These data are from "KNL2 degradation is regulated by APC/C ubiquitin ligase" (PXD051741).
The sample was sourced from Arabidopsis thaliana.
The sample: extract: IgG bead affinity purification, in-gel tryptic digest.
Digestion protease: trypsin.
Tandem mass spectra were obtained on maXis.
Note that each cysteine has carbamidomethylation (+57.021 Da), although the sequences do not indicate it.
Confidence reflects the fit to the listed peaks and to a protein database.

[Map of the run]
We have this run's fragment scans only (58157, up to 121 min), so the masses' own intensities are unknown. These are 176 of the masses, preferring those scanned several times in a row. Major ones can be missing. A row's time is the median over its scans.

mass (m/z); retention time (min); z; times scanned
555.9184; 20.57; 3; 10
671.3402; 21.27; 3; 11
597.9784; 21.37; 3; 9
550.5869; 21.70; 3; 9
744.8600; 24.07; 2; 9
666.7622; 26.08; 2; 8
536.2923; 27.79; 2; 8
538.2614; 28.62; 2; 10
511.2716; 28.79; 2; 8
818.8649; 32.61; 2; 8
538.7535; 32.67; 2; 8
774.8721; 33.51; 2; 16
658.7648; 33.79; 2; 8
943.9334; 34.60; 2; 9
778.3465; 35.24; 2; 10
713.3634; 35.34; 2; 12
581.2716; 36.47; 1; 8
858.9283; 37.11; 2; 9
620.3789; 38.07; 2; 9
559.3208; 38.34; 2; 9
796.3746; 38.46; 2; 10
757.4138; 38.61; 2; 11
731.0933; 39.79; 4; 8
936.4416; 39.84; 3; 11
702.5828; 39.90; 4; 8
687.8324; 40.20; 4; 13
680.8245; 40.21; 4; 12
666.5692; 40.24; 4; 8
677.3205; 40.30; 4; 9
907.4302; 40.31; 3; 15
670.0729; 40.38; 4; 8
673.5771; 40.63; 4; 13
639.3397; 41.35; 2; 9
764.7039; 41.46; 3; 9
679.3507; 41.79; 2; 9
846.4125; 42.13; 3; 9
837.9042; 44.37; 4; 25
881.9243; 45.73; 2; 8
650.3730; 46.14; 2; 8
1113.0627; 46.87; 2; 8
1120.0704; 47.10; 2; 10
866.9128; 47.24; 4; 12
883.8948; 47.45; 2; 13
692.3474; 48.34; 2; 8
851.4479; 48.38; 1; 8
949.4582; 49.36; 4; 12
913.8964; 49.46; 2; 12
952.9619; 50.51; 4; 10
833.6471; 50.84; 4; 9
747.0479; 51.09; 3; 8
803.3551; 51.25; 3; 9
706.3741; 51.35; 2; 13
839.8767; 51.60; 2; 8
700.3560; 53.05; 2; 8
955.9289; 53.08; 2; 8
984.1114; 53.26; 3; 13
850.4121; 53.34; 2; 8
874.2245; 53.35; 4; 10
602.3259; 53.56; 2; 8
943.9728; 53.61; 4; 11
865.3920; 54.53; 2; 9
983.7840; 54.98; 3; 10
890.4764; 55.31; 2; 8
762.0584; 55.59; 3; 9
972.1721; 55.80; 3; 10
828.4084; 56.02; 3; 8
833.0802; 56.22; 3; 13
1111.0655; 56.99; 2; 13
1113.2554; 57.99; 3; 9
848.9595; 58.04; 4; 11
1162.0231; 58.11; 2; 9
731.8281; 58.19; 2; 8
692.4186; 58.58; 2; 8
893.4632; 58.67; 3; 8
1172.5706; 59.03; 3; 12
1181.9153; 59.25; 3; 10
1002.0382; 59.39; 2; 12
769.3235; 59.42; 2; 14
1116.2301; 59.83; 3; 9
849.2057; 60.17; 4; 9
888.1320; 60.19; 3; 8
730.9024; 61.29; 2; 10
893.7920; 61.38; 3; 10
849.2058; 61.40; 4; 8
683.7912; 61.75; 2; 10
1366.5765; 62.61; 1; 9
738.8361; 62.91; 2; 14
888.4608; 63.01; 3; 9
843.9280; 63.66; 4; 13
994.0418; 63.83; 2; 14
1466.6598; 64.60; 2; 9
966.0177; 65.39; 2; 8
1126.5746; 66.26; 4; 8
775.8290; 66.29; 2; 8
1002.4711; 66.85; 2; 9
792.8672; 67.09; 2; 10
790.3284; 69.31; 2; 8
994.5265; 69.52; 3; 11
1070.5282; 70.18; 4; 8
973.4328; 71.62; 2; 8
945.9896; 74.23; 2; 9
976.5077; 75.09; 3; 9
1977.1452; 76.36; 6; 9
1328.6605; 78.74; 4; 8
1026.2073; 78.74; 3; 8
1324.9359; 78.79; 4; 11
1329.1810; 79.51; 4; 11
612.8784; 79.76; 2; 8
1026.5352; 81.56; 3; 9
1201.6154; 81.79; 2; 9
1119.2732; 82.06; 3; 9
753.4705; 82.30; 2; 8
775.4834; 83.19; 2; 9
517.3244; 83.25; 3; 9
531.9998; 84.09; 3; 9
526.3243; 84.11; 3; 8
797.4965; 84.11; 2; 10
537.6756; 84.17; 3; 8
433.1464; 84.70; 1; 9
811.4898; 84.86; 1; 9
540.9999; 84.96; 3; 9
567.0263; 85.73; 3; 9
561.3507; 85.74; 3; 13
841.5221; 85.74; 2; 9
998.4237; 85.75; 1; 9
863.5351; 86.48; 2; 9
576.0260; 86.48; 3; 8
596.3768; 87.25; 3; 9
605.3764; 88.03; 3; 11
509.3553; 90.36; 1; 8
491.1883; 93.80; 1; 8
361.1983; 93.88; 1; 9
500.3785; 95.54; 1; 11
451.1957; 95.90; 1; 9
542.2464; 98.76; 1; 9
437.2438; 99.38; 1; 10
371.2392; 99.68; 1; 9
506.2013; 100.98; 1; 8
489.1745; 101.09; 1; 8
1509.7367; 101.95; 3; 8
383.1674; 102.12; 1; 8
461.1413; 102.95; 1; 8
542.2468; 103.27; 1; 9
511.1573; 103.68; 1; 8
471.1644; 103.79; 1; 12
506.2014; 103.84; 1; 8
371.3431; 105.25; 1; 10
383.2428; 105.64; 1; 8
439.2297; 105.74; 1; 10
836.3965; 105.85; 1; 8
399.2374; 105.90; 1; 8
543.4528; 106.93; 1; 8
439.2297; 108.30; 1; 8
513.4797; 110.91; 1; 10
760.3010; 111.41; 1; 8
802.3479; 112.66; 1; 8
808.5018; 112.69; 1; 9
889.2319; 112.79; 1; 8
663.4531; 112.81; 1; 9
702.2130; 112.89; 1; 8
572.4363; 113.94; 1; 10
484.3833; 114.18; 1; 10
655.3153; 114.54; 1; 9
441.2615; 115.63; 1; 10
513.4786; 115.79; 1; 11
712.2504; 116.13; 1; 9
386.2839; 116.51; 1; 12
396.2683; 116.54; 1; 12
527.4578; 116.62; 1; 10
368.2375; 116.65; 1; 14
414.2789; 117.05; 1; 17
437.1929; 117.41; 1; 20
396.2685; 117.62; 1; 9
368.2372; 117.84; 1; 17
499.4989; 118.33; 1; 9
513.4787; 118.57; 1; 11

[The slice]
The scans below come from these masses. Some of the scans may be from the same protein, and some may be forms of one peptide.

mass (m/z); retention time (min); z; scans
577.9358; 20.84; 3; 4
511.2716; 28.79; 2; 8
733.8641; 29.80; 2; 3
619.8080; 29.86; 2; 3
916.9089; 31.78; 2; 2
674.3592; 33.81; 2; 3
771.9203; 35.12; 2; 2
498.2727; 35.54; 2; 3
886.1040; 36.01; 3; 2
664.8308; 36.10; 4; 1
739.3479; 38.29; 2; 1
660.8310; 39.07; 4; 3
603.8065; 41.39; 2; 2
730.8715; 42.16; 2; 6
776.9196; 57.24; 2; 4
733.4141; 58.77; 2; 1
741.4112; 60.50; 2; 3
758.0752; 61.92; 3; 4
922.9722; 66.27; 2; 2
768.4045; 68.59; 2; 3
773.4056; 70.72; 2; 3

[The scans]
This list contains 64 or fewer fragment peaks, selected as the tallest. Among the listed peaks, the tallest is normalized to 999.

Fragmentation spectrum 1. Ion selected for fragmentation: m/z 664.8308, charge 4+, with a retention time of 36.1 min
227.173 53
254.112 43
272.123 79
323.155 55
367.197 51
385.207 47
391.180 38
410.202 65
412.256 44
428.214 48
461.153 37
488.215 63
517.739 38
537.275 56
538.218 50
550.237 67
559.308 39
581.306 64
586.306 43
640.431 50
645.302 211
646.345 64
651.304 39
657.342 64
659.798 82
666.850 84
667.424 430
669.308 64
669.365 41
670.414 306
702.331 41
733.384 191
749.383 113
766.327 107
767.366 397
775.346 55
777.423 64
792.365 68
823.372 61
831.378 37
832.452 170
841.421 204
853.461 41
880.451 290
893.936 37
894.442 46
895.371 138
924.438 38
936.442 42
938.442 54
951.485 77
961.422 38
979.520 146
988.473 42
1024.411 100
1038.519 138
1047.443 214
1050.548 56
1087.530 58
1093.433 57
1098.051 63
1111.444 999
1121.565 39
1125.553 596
Ion assignments: 254.11 is b3-H2O; 272.12 is b3; 323.16 is y5++; 367.20 is b4-H2O; 385.21 is b4; 581.31 is y5-CH4SO; 645.30 is y5; 749.38 is y13++; 777.42 is y7-CH4SO; 841.42 is y7; 893.94 is y16++; 894.44 is y8-H2O
Match: SPSLPTTVSSSDPHLTHAPVPM(+15.99)EPR (probable)

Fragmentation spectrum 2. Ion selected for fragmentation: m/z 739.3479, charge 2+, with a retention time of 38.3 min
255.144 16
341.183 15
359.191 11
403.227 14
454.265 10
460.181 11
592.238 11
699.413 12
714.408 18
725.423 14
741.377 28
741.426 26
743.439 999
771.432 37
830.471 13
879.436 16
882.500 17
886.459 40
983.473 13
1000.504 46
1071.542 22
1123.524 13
Ion assignments: 403.23 is y3; 460.18 is b5-H2O; 592.24 is b6; 714.41 is y6; 771.43 is y7; 886.46 is y8; 983.47 is y9-NH3; 1000.50 is y9; 1071.54 is y10
Match: SGDFANN(+0.98)GPTLEVR (probable)

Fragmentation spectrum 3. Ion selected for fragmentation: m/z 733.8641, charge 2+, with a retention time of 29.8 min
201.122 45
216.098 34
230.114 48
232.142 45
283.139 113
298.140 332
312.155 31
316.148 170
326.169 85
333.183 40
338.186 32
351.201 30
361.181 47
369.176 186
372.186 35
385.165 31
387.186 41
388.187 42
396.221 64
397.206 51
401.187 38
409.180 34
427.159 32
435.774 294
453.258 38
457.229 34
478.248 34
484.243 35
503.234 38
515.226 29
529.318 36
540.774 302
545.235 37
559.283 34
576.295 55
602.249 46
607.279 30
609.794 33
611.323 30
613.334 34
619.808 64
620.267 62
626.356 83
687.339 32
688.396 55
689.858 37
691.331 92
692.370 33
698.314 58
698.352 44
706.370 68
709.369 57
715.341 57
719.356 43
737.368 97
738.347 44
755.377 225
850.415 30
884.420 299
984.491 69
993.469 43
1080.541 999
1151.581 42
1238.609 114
Ion assignments: 201.12 is a2; 232.14 is y2; 298.14 is b3-H2O; 316.15 is b3; 326.17 is internal PVE; 361.18 is y3; 369.18 is b4-H2O; 387.19 is b4; 397.21 is internal APVE; 484.24 is b5; 540.77 is y10++; 576.30 is y11++; 607.28 is internal PVEGSH; 611.32 is y5; 619.81 is y12++; 698.35 is y6; 737.37 is y7-H2O; 738.35 is y7-NH3; 755.38 is y7; 884.42 is y8; 993.47 is b10; 1080.54 is y10; 1151.58 is y11; 1238.61 is y12
Match: DLSAPVEGSHLEGR (confident)

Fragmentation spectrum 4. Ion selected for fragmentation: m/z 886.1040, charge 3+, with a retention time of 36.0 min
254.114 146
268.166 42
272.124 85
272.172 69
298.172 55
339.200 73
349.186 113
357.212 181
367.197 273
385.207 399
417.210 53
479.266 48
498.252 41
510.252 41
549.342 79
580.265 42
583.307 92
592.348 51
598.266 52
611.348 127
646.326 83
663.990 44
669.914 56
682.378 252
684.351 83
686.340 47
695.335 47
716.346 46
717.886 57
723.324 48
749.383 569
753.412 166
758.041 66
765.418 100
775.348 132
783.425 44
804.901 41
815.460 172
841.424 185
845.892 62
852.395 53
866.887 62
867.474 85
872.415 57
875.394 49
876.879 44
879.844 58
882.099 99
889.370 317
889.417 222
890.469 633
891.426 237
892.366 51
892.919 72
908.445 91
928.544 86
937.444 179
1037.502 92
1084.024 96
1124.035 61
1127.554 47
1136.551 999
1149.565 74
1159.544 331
The same neutral mass as scan 1, in a different charge state and at about the same time. The peaks in common include scan 1's b3, b4, y7 and y13++.
Ion assignments: 254.11 is b3-H2O; 268.17 is internal APV; 272.12 is b3; 272.17 is y2; 357.21 is a4; 367.20 is b4-H2O; 385.21 is b4; 583.31 is b6; 684.35 is b7; 749.38 is y13++; 765.42 is b8-H2O; 783.43 is b8; 841.42 is y7; 908.45 is b18++; 937.44 is y17++; 1037.50 is y19++; 1127.55 is y21-H2O++; 1136.55 is y21++; 1159.54 is b12
Match: SPSLPTTVSSSDPHLTHAPVPM(+15.99)EPR (probable)

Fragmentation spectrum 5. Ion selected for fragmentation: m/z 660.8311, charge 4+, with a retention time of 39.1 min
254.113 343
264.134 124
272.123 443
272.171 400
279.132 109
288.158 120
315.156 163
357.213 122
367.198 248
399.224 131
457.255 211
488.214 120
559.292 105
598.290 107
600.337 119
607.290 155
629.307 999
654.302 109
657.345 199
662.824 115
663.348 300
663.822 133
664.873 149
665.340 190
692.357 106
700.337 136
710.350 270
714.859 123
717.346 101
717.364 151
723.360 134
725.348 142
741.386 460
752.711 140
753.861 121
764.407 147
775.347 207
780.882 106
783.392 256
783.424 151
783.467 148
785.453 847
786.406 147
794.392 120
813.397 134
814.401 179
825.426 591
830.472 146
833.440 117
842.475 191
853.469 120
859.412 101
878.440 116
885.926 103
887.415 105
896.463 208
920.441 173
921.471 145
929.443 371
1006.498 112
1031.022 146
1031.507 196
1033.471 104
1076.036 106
Compared with scan 4, the neutral mass is about 15.99 Da lighter. Recurring here: that scan's b3, b8 and y2. Moved by the same mass, divided by the ion's charge: scan 4's y7 to 825.43, y13++ to 741.39, y17++ to 929.44.
Ion assignments: 254.11 is b3-H2O; 272.12 is b3; 272.17 is y2; 315.16 is y5++; 367.20 is b4-H2O; 399.22 is internal SLPT; 629.31 is y5; 657.35 is internal PHLTHA; 741.39 is y13++; 752.71 is y21+++; 783.42 is b8; 825.43 is y7; 885.93 is y16++; 896.46 is y8; 920.44 is y17-H2O++; 929.44 is y17++; 1006.50 is b20++
Match: SPSLPTTVSSSDPHLTHAPVPMEPR (probable)

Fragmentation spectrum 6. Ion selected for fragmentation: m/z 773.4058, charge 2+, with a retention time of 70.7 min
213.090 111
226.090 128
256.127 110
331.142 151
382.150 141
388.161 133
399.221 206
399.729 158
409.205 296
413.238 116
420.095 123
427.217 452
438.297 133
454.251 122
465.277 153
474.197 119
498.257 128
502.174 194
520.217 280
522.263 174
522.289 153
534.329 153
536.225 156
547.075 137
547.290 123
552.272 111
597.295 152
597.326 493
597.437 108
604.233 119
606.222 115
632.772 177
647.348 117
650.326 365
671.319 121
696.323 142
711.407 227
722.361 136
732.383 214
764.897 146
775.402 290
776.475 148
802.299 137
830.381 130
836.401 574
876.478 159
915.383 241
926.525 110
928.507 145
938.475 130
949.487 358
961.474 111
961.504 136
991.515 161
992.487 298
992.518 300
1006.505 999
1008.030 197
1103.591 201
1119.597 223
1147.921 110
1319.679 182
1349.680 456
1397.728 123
Ion assignments: 399.22 is a4; 409.21 is b4-H2O; 413.24 is internal ELGL; 427.22 is b4; 522.26 is y4; 522.29 is b5-H2O; 597.33 is b6; 650.33 is y5; 764.90 is prec-NH3++; 836.40 is y6; 949.49 is y7; 1006.51 is y8; 1119.60 is y9; 1349.68 is y11
Match: (+26.02)-VATELGLWQEAFR (probable)

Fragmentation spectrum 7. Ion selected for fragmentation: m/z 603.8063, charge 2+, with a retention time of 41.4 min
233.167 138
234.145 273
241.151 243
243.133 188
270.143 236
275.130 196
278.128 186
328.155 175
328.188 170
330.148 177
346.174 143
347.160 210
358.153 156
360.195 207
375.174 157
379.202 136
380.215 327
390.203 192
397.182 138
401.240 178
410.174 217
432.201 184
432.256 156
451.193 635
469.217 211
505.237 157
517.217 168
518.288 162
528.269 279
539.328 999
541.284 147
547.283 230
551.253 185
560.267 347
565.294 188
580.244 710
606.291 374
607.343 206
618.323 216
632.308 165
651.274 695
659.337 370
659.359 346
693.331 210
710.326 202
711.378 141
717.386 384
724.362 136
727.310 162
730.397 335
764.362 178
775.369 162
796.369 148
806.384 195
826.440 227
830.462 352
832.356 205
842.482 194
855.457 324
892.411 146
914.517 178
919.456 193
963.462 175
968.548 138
Ion assignments: 234.15 is y2; 270.14 is b3-H2O; 379.20 is y3-H2O; 401.24 is b4; 560.27 is y4; 659.34 is y5; 806.38 is y6; 855.46 is y7-CH4SO; 919.46 is y7; 968.55 is y8-CH4SO
Match: SSLLM(+15.99)VYYSK (probable)

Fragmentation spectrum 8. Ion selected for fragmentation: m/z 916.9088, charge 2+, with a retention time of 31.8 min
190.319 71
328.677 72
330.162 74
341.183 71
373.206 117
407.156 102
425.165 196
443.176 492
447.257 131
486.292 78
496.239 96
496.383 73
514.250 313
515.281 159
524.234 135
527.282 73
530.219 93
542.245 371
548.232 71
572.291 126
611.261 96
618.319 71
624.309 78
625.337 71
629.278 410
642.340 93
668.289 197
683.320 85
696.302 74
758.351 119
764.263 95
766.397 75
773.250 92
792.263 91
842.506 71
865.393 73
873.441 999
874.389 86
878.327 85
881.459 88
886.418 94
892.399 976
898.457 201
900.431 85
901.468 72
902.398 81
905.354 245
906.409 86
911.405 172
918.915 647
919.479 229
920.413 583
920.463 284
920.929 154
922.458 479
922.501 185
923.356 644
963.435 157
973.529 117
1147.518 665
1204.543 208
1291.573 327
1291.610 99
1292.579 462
Ion assignments: 330.16 is internal TEV; 341.18 is internal VSGP; 425.17 is b4-H2O; 443.18 is b4; 514.25 is a5; 524.23 is b5-H2O; 542.25 is b5; 611.26 is b6-H2O; 629.28 is b6; 668.29 is b7-H2O; 874.39 is y8-H2O; 892.40 is y8; 963.44 is y9; 1147.52 is y11; 1204.54 is y12; 1291.57 is y13; 1292.58 is y13 isotope
Match: (-17.03)-QTTEVSGPSAPTSSETDR (probable)

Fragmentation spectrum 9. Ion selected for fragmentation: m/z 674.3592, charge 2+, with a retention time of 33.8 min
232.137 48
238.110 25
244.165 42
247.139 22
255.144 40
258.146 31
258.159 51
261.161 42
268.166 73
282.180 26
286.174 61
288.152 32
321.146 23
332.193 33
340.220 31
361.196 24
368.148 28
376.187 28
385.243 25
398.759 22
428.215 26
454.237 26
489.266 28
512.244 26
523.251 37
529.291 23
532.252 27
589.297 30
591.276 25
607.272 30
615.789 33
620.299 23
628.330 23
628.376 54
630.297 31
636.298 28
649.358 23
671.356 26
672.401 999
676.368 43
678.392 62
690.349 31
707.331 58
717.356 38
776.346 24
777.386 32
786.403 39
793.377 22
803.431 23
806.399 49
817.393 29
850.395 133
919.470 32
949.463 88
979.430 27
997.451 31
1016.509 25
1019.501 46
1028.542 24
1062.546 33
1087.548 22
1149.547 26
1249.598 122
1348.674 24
Ion assignments: 244.17 is y2; 268.17 is b3-H2O; 286.17 is b3; 607.27 is y5; 776.35 is y7-NH3; 793.38 is y7; 850.40 is y8; 949.46 is y9; 1062.55 is y10
Match: VSVLVGSVM(+15.99)SEPK (confident)

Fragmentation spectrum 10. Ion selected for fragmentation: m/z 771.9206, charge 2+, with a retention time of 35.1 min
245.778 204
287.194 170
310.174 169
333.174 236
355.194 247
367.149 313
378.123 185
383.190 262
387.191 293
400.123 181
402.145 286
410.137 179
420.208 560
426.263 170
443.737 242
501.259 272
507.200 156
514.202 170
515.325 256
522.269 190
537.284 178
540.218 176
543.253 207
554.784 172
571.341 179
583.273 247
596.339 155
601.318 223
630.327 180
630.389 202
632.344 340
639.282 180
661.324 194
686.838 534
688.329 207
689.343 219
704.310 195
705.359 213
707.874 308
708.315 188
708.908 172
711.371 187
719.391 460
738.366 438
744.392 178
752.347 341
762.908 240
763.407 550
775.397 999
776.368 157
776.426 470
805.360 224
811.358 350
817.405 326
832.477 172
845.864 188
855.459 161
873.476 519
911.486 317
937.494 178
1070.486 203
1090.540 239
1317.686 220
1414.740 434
Ion assignments: 333.17 is y3; 355.19 is b3; 420.21 is y4; 501.26 is y5-H2O; 583.27 is internal PEDLQ; 707.87 is y13++; 711.37 is b6; 719.39 is y7; 762.91 is prec-H2O++; 763.41 is prec-NH3++; 832.48 is y8; 911.49 is b8; 1317.69 is y12; 1414.74 is y13
Match: KPEDLQLSIVSGEK (confident)

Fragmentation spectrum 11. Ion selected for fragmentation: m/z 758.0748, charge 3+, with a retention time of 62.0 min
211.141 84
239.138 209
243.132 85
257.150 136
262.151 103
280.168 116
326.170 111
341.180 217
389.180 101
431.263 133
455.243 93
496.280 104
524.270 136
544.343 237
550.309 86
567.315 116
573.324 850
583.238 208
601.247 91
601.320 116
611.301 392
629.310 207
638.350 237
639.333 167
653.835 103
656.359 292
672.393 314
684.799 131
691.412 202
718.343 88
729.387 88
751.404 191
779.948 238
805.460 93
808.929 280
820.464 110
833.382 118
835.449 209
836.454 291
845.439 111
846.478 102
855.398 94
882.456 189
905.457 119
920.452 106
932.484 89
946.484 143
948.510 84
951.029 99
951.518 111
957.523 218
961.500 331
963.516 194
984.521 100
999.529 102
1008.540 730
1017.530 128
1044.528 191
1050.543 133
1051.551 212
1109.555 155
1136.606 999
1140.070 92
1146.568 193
Ion assignments: 326.17 is internal PEV; 341.18 is b4-H2O; 524.27 is internal PSLPE; 567.32 is internal PEVQL; 573.32 is y5; 638.35 is b7-H2O; 656.36 is b7; 672.39 is y6; 751.40 is y13-H2O++; 808.93 is y14++; 835.45 is y7; 882.46 is b9; 946.48 is y8-NH3; 948.51 is y17-H2O++; 957.52 is y17++; 963.52 is y8; 984.52 is y18-NH3++; 1050.54 is y9; 1136.61 is prec++
Match: LSSAPSLPEVQLSQYVPSLEK (probable)

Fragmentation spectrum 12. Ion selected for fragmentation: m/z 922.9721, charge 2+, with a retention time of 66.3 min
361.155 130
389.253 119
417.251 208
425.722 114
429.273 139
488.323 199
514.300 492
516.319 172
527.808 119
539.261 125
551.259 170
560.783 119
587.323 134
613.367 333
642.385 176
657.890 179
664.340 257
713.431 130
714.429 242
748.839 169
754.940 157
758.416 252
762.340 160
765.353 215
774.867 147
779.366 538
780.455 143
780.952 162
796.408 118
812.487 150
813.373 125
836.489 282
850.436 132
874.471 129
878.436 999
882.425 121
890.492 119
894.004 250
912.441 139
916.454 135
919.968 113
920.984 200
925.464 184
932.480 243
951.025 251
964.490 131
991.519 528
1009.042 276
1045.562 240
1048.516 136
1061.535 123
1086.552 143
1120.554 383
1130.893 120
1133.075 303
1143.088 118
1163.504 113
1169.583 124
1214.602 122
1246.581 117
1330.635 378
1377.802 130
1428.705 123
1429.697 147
Ion assignments: 389.25 is a4; 417.25 is b4; 488.32 is a5; 516.32 is b5; 1428.71 is y14; 1429.70 is y14 isotope
Match: GIVFVGGFSYADVLDSAK (possible)

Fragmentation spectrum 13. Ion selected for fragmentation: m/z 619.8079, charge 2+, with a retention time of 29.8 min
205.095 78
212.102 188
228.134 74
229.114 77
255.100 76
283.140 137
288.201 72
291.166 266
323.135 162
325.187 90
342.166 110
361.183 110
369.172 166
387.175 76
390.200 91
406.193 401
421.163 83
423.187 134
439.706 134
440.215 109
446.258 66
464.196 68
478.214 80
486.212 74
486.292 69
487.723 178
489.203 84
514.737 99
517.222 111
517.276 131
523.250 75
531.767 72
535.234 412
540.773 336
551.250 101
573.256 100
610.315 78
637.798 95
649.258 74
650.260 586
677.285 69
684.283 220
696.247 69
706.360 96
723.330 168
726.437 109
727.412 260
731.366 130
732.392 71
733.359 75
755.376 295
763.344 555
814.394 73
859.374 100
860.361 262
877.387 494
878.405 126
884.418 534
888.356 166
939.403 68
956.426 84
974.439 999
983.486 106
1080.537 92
Against scan 3, this peptide measures about 228.11 Da lighter. Recurring here: scan 3's y3, y7, y8, y10 and y10++.
Ion assignments: 228.13 is a3; 361.18 is y3; 523.25 is b6-H2O; 531.77 is y10-H2O++; 540.77 is y10++; 755.38 is y7; 884.42 is y8; 983.49 is y9; 1080.54 is y10
Match: SAPVEGSHLEGR (probable)

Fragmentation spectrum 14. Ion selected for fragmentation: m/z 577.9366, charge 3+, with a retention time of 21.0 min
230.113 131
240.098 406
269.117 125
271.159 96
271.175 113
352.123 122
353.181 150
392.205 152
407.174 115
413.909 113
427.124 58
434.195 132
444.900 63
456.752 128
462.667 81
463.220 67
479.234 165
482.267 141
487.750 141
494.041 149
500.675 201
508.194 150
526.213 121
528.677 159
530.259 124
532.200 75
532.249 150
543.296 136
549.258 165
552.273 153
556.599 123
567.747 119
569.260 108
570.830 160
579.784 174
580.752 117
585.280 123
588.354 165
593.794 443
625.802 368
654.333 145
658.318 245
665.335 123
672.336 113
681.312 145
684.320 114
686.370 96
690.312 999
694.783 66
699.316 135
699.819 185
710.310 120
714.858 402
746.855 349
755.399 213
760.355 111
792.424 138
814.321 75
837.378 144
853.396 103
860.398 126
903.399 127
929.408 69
Ion assignments: 240.10 is b2; 353.18 is b3; 479.23 is y7-NH3++; 487.75 is y7++; 552.27 is y8++; 556.60 is prec-CH4SO+++; 658.32 is y10-CH4SO++; 672.34 is y5-NH3; 681.31 is y10-H2O++; 690.31 is y10++; 714.86 is y11-CH4SO++; 746.86 is y11++
Match: (-17.03)-QQLEM(+15.99)EREEEQKR (probable)

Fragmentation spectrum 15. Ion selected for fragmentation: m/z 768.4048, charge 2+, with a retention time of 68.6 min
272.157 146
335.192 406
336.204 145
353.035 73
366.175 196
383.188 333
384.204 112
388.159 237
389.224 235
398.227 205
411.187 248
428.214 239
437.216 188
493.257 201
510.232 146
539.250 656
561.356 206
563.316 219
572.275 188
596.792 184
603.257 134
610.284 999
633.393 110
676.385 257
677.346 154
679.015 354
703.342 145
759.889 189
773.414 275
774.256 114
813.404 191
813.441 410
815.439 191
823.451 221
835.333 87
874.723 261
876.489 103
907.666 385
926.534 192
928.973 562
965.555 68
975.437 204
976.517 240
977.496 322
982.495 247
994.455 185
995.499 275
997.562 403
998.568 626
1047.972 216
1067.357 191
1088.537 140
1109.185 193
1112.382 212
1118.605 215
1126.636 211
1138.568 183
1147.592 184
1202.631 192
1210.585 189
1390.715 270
Ion assignments: 335.19 is y3; 366.18 is internal LHD; 398.23 is y7-H2O++; 411.19 is b4; 428.21 is internal DALQ; 437.22 is internal ALHD; 539.25 is b5; 561.36 is y5; 563.32 is y10++; 610.28 is b6; 676.39 is y6; 759.89 is prec-NH3++; 813.44 is y7; 926.53 is y8; 975.44 is b9; 997.56 is y9; 1088.54 is b10
Match: (-17.03)-QDALQALHDLITSK (confident)

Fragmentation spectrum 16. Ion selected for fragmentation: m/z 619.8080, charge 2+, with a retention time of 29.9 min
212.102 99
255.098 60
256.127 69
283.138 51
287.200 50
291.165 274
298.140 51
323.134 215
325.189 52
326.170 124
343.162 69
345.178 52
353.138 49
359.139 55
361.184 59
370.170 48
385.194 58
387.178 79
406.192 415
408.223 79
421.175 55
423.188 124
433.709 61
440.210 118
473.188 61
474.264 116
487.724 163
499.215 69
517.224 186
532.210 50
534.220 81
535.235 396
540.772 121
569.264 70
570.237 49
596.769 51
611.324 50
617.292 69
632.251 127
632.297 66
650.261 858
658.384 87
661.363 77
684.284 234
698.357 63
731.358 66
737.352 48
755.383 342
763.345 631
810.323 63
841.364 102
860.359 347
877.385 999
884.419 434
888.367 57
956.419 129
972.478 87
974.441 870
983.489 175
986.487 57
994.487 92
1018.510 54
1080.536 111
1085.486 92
The same precursor as scan 13 and at about the same time. The peaks in common include scan 13's y3, y7, y8, y9, y10 and y10++.
Ion assignments: 256.13 is b3; 361.18 is y3; 433.71 is y8-H2O++; 474.26 is y4; 540.77 is y10++; 611.32 is y5; 698.36 is y6; 755.38 is y7; 884.42 is y8; 983.49 is y9; 1080.54 is y10
Match: SAPVEGSHLEGR (confident)

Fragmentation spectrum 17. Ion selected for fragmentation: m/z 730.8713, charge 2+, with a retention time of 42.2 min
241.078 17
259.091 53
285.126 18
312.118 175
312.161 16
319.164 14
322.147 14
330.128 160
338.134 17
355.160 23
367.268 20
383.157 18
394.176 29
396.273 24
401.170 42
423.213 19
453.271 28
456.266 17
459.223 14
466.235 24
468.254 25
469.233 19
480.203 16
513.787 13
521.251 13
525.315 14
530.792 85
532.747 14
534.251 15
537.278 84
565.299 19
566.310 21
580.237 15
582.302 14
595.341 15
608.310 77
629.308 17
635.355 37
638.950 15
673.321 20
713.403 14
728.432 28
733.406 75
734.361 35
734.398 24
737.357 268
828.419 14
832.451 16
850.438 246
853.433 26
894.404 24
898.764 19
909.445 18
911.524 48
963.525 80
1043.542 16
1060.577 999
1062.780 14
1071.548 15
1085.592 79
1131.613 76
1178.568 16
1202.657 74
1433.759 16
Ion assignments: 241.08 is b2-H2O; 259.09 is b2; 312.12 is b3-H2O; 330.13 is b3; 383.16 is b4-H2O; 401.17 is b4; 453.27 is internal PLIE; 466.24 is y3; 480.20 is b5-H2O; 530.79 is y9++; 537.28 is y4; 566.31 is y10++; 595.34 is internal PLIEAA; 608.31 is y5; 737.36 is y6; 850.44 is y7; 853.43 is b8; 963.53 is y8; 1043.54 is y9-NH3; 1060.58 is y9; 1131.61 is y10; 1202.66 is y11
Match: EEAAPLIEAAYQR (confident)

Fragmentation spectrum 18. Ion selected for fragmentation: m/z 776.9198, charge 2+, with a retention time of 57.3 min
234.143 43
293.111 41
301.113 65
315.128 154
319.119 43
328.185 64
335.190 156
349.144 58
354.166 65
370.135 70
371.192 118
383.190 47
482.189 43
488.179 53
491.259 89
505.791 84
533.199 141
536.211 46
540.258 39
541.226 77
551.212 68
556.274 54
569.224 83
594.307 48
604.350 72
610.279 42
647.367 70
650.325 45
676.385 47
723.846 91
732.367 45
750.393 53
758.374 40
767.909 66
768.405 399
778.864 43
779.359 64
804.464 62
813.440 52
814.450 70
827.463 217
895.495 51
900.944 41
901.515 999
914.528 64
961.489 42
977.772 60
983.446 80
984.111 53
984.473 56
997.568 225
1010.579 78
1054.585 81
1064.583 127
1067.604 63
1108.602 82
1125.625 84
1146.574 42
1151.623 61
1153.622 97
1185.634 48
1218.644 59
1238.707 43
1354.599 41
Relative to scan 15, this peptide measures about 17.03 Da heavier. Recurring here: that scan's y3, y6, y7 and y9. Moved by the same mass: that scan's b5 to 556.27.
Ion assignments: 234.14 is y2; 315.13 is b3; 335.19 is y3; 556.27 is b5; 610.28 is b6-NH3; 676.39 is y6; 767.91 is prec-H2O++; 768.41 is prec-NH3++; 813.44 is y7; 997.57 is y9; 1108.60 is y10-NH3; 1125.63 is y10; 1218.64 is b11; 1238.71 is y11
Match: QDALQALHDLITSK (confident)

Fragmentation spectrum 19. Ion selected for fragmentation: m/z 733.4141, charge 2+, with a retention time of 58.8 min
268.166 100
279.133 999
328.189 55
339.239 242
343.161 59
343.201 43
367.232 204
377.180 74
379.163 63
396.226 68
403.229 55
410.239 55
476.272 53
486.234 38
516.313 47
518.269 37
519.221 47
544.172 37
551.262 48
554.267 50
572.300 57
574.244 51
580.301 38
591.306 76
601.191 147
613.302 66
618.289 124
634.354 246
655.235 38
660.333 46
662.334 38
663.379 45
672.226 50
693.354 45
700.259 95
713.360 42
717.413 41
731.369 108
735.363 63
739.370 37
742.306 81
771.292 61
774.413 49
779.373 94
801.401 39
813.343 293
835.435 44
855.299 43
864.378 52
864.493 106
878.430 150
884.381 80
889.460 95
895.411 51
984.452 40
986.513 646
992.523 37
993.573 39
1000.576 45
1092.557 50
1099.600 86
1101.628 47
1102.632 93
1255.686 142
Ion assignments: 268.17 is b3; 339.24 is a4; 367.23 is b4; 396.23 is internal PNLA; 476.27 is y4; 662.33 is y6; 889.46 is y8; 986.51 is y9; 1099.60 is y10; 1255.69 is y12
Match: (+26.02)-LAGVIPNLADTVEK (probable)

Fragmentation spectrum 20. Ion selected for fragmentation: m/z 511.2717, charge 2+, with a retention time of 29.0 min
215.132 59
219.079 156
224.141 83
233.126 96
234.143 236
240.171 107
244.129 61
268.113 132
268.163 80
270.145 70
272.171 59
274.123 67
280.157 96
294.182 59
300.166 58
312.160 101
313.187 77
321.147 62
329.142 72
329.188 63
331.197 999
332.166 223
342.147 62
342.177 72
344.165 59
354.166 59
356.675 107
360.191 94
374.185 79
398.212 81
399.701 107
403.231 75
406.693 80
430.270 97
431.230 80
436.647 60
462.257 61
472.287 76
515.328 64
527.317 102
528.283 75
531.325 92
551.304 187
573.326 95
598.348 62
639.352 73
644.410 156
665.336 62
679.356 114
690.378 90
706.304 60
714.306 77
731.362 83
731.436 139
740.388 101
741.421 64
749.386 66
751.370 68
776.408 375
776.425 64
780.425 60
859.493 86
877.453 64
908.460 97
Ion assignments: 219.08 is b2; 234.14 is y2; 268.16 is b3-CH4SO; 294.18 is internal PVP; 313.19 is y3-H2O; 331.20 is y3; 332.17 is b3; 360.19 is internal YPV; 430.27 is y4; 431.23 is b4-CH4SO; 527.32 is y5; 528.28 is b5-CH4SO; 690.38 is y6
Match: AM(+15.99)LYPVPSK (confident)

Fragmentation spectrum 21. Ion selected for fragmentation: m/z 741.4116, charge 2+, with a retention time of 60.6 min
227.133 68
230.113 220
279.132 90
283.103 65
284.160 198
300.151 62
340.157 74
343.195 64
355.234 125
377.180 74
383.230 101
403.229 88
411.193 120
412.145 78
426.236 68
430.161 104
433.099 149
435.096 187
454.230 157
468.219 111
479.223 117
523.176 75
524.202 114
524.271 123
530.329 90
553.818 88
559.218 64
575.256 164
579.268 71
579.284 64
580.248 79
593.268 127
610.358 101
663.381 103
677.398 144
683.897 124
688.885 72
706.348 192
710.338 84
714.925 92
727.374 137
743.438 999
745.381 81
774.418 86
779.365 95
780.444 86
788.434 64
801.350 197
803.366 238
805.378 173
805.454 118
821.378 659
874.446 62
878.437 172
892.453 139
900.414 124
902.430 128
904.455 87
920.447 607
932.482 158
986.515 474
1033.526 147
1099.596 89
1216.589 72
Ion assignments: 284.16 is b3; 355.23 is a4; 383.23 is b4; 986.52 is y9; 1099.60 is y10
Match: (+42.01)-LAGVIPNLADTVEK (unlikely)

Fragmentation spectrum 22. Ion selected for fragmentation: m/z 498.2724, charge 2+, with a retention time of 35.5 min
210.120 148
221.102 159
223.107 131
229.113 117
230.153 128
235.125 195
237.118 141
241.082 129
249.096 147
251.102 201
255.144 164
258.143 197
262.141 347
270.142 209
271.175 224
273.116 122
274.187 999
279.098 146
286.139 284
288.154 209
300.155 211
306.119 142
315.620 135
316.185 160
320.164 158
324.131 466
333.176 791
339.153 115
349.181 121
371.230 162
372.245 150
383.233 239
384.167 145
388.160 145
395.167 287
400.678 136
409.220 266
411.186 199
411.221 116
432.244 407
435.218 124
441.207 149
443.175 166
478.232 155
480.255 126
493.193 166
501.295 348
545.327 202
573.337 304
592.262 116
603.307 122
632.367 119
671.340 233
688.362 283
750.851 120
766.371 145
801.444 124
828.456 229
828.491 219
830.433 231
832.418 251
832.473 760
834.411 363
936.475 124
Ion assignments: 223.11 is a2; 251.10 is b2; 262.14 is y2; 270.14 is internal SIS-H2O; 286.14 is internal VAD; 288.15 is internal SIS; 333.18 is y3; 371.23 is internal SIVA; 432.24 is y4; 545.33 is y5; 632.37 is y6; 832.47 is y8
Match: YSISIVADK (confident)

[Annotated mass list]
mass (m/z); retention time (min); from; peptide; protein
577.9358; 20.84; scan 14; (-17.03)-QQLEM(+15.99)EREEEQKR; TIF3A1
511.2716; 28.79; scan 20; AM(+15.99)LYPVPSK; TIF3A1
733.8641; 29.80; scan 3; DLSAPVEGSHLEGR; hypothetical protein (A0A7G2F6T4)
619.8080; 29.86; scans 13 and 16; SAPVEGSHLEGR; hypothetical protein (A0A7G2F6T4)
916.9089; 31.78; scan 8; (-17.03)-QTTEVSGPSAPTSSETDR; TIF3A1
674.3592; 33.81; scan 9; VSVLVGSVM(+15.99)SEPK; hypothetical protein (A0A7G2F6T4)
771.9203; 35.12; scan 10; KPEDLQLSIVSGEK; TIF3A1
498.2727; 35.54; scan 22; YSISIVADK; hypothetical protein (A0A7G2F6T4)
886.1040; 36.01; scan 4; SPSLPTTVSSSDPHLTHAPVPM(+15.99)EPR; hypothetical protein (A0A7G2F6T4)
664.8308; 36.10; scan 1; SPSLPTTVSSSDPHLTHAPVPM(+15.99)EPR; hypothetical protein (A0A7G2F6T4)
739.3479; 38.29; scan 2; SGDFANN(+0.98)GPTLEVR; hypothetical protein (A0A7G2F6T4)
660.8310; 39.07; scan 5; SPSLPTTVSSSDPHLTHAPVPMEPR; hypothetical protein (A0A7G2F6T4)
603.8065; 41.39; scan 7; SSLLM(+15.99)VYYSK; TIF3A1
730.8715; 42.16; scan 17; EEAAPLIEAAYQR; TIF3A1
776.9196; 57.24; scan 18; QDALQALHDLITSK; TIF3A1
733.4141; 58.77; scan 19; (+26.02)-LAGVIPNLADTVEK; TIF3A1
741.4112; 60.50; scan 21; (+42.01)-LAGVIPNLADTVEK (only a guess); TIF3A1, if the peptide is right
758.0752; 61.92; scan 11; LSSAPSLPEVQLSQYVPSLEK; TIF3A1
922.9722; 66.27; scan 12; GIVFVGGFSYADVLDSAK (uncertain); At1g74260, if the peptide is right
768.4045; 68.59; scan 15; (-17.03)-QDALQALHDLITSK; TIF3A1
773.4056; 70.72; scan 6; (+26.02)-VATELGLWQEAFR; TIF3A1

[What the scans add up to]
- Scans 1, 2, 3, 4, 5, 9, 13, 16 and 22: 6 peptides of hypothetical protein (AT9943_LOCUS18664, A0A7G2F6T4). These scans cover residues 127-151, 324-337, 380-392, 592-605 and 766-774 of its 966 residues.
- Scans 6, 7, 8, 10, 11, 14, 15, 17, 18, 19 and 20: 10 peptides of Eukaryotic translation initiation factor 3 subunit A (TIF3A1, Q9LD55). These scans cover residues 24-37, 124-137, 240-252, 270-279, 428-448, 534-542, 546-559, 581-593, 697-709 and 903-920 of its 987 residues. Scan 21 may belong here too.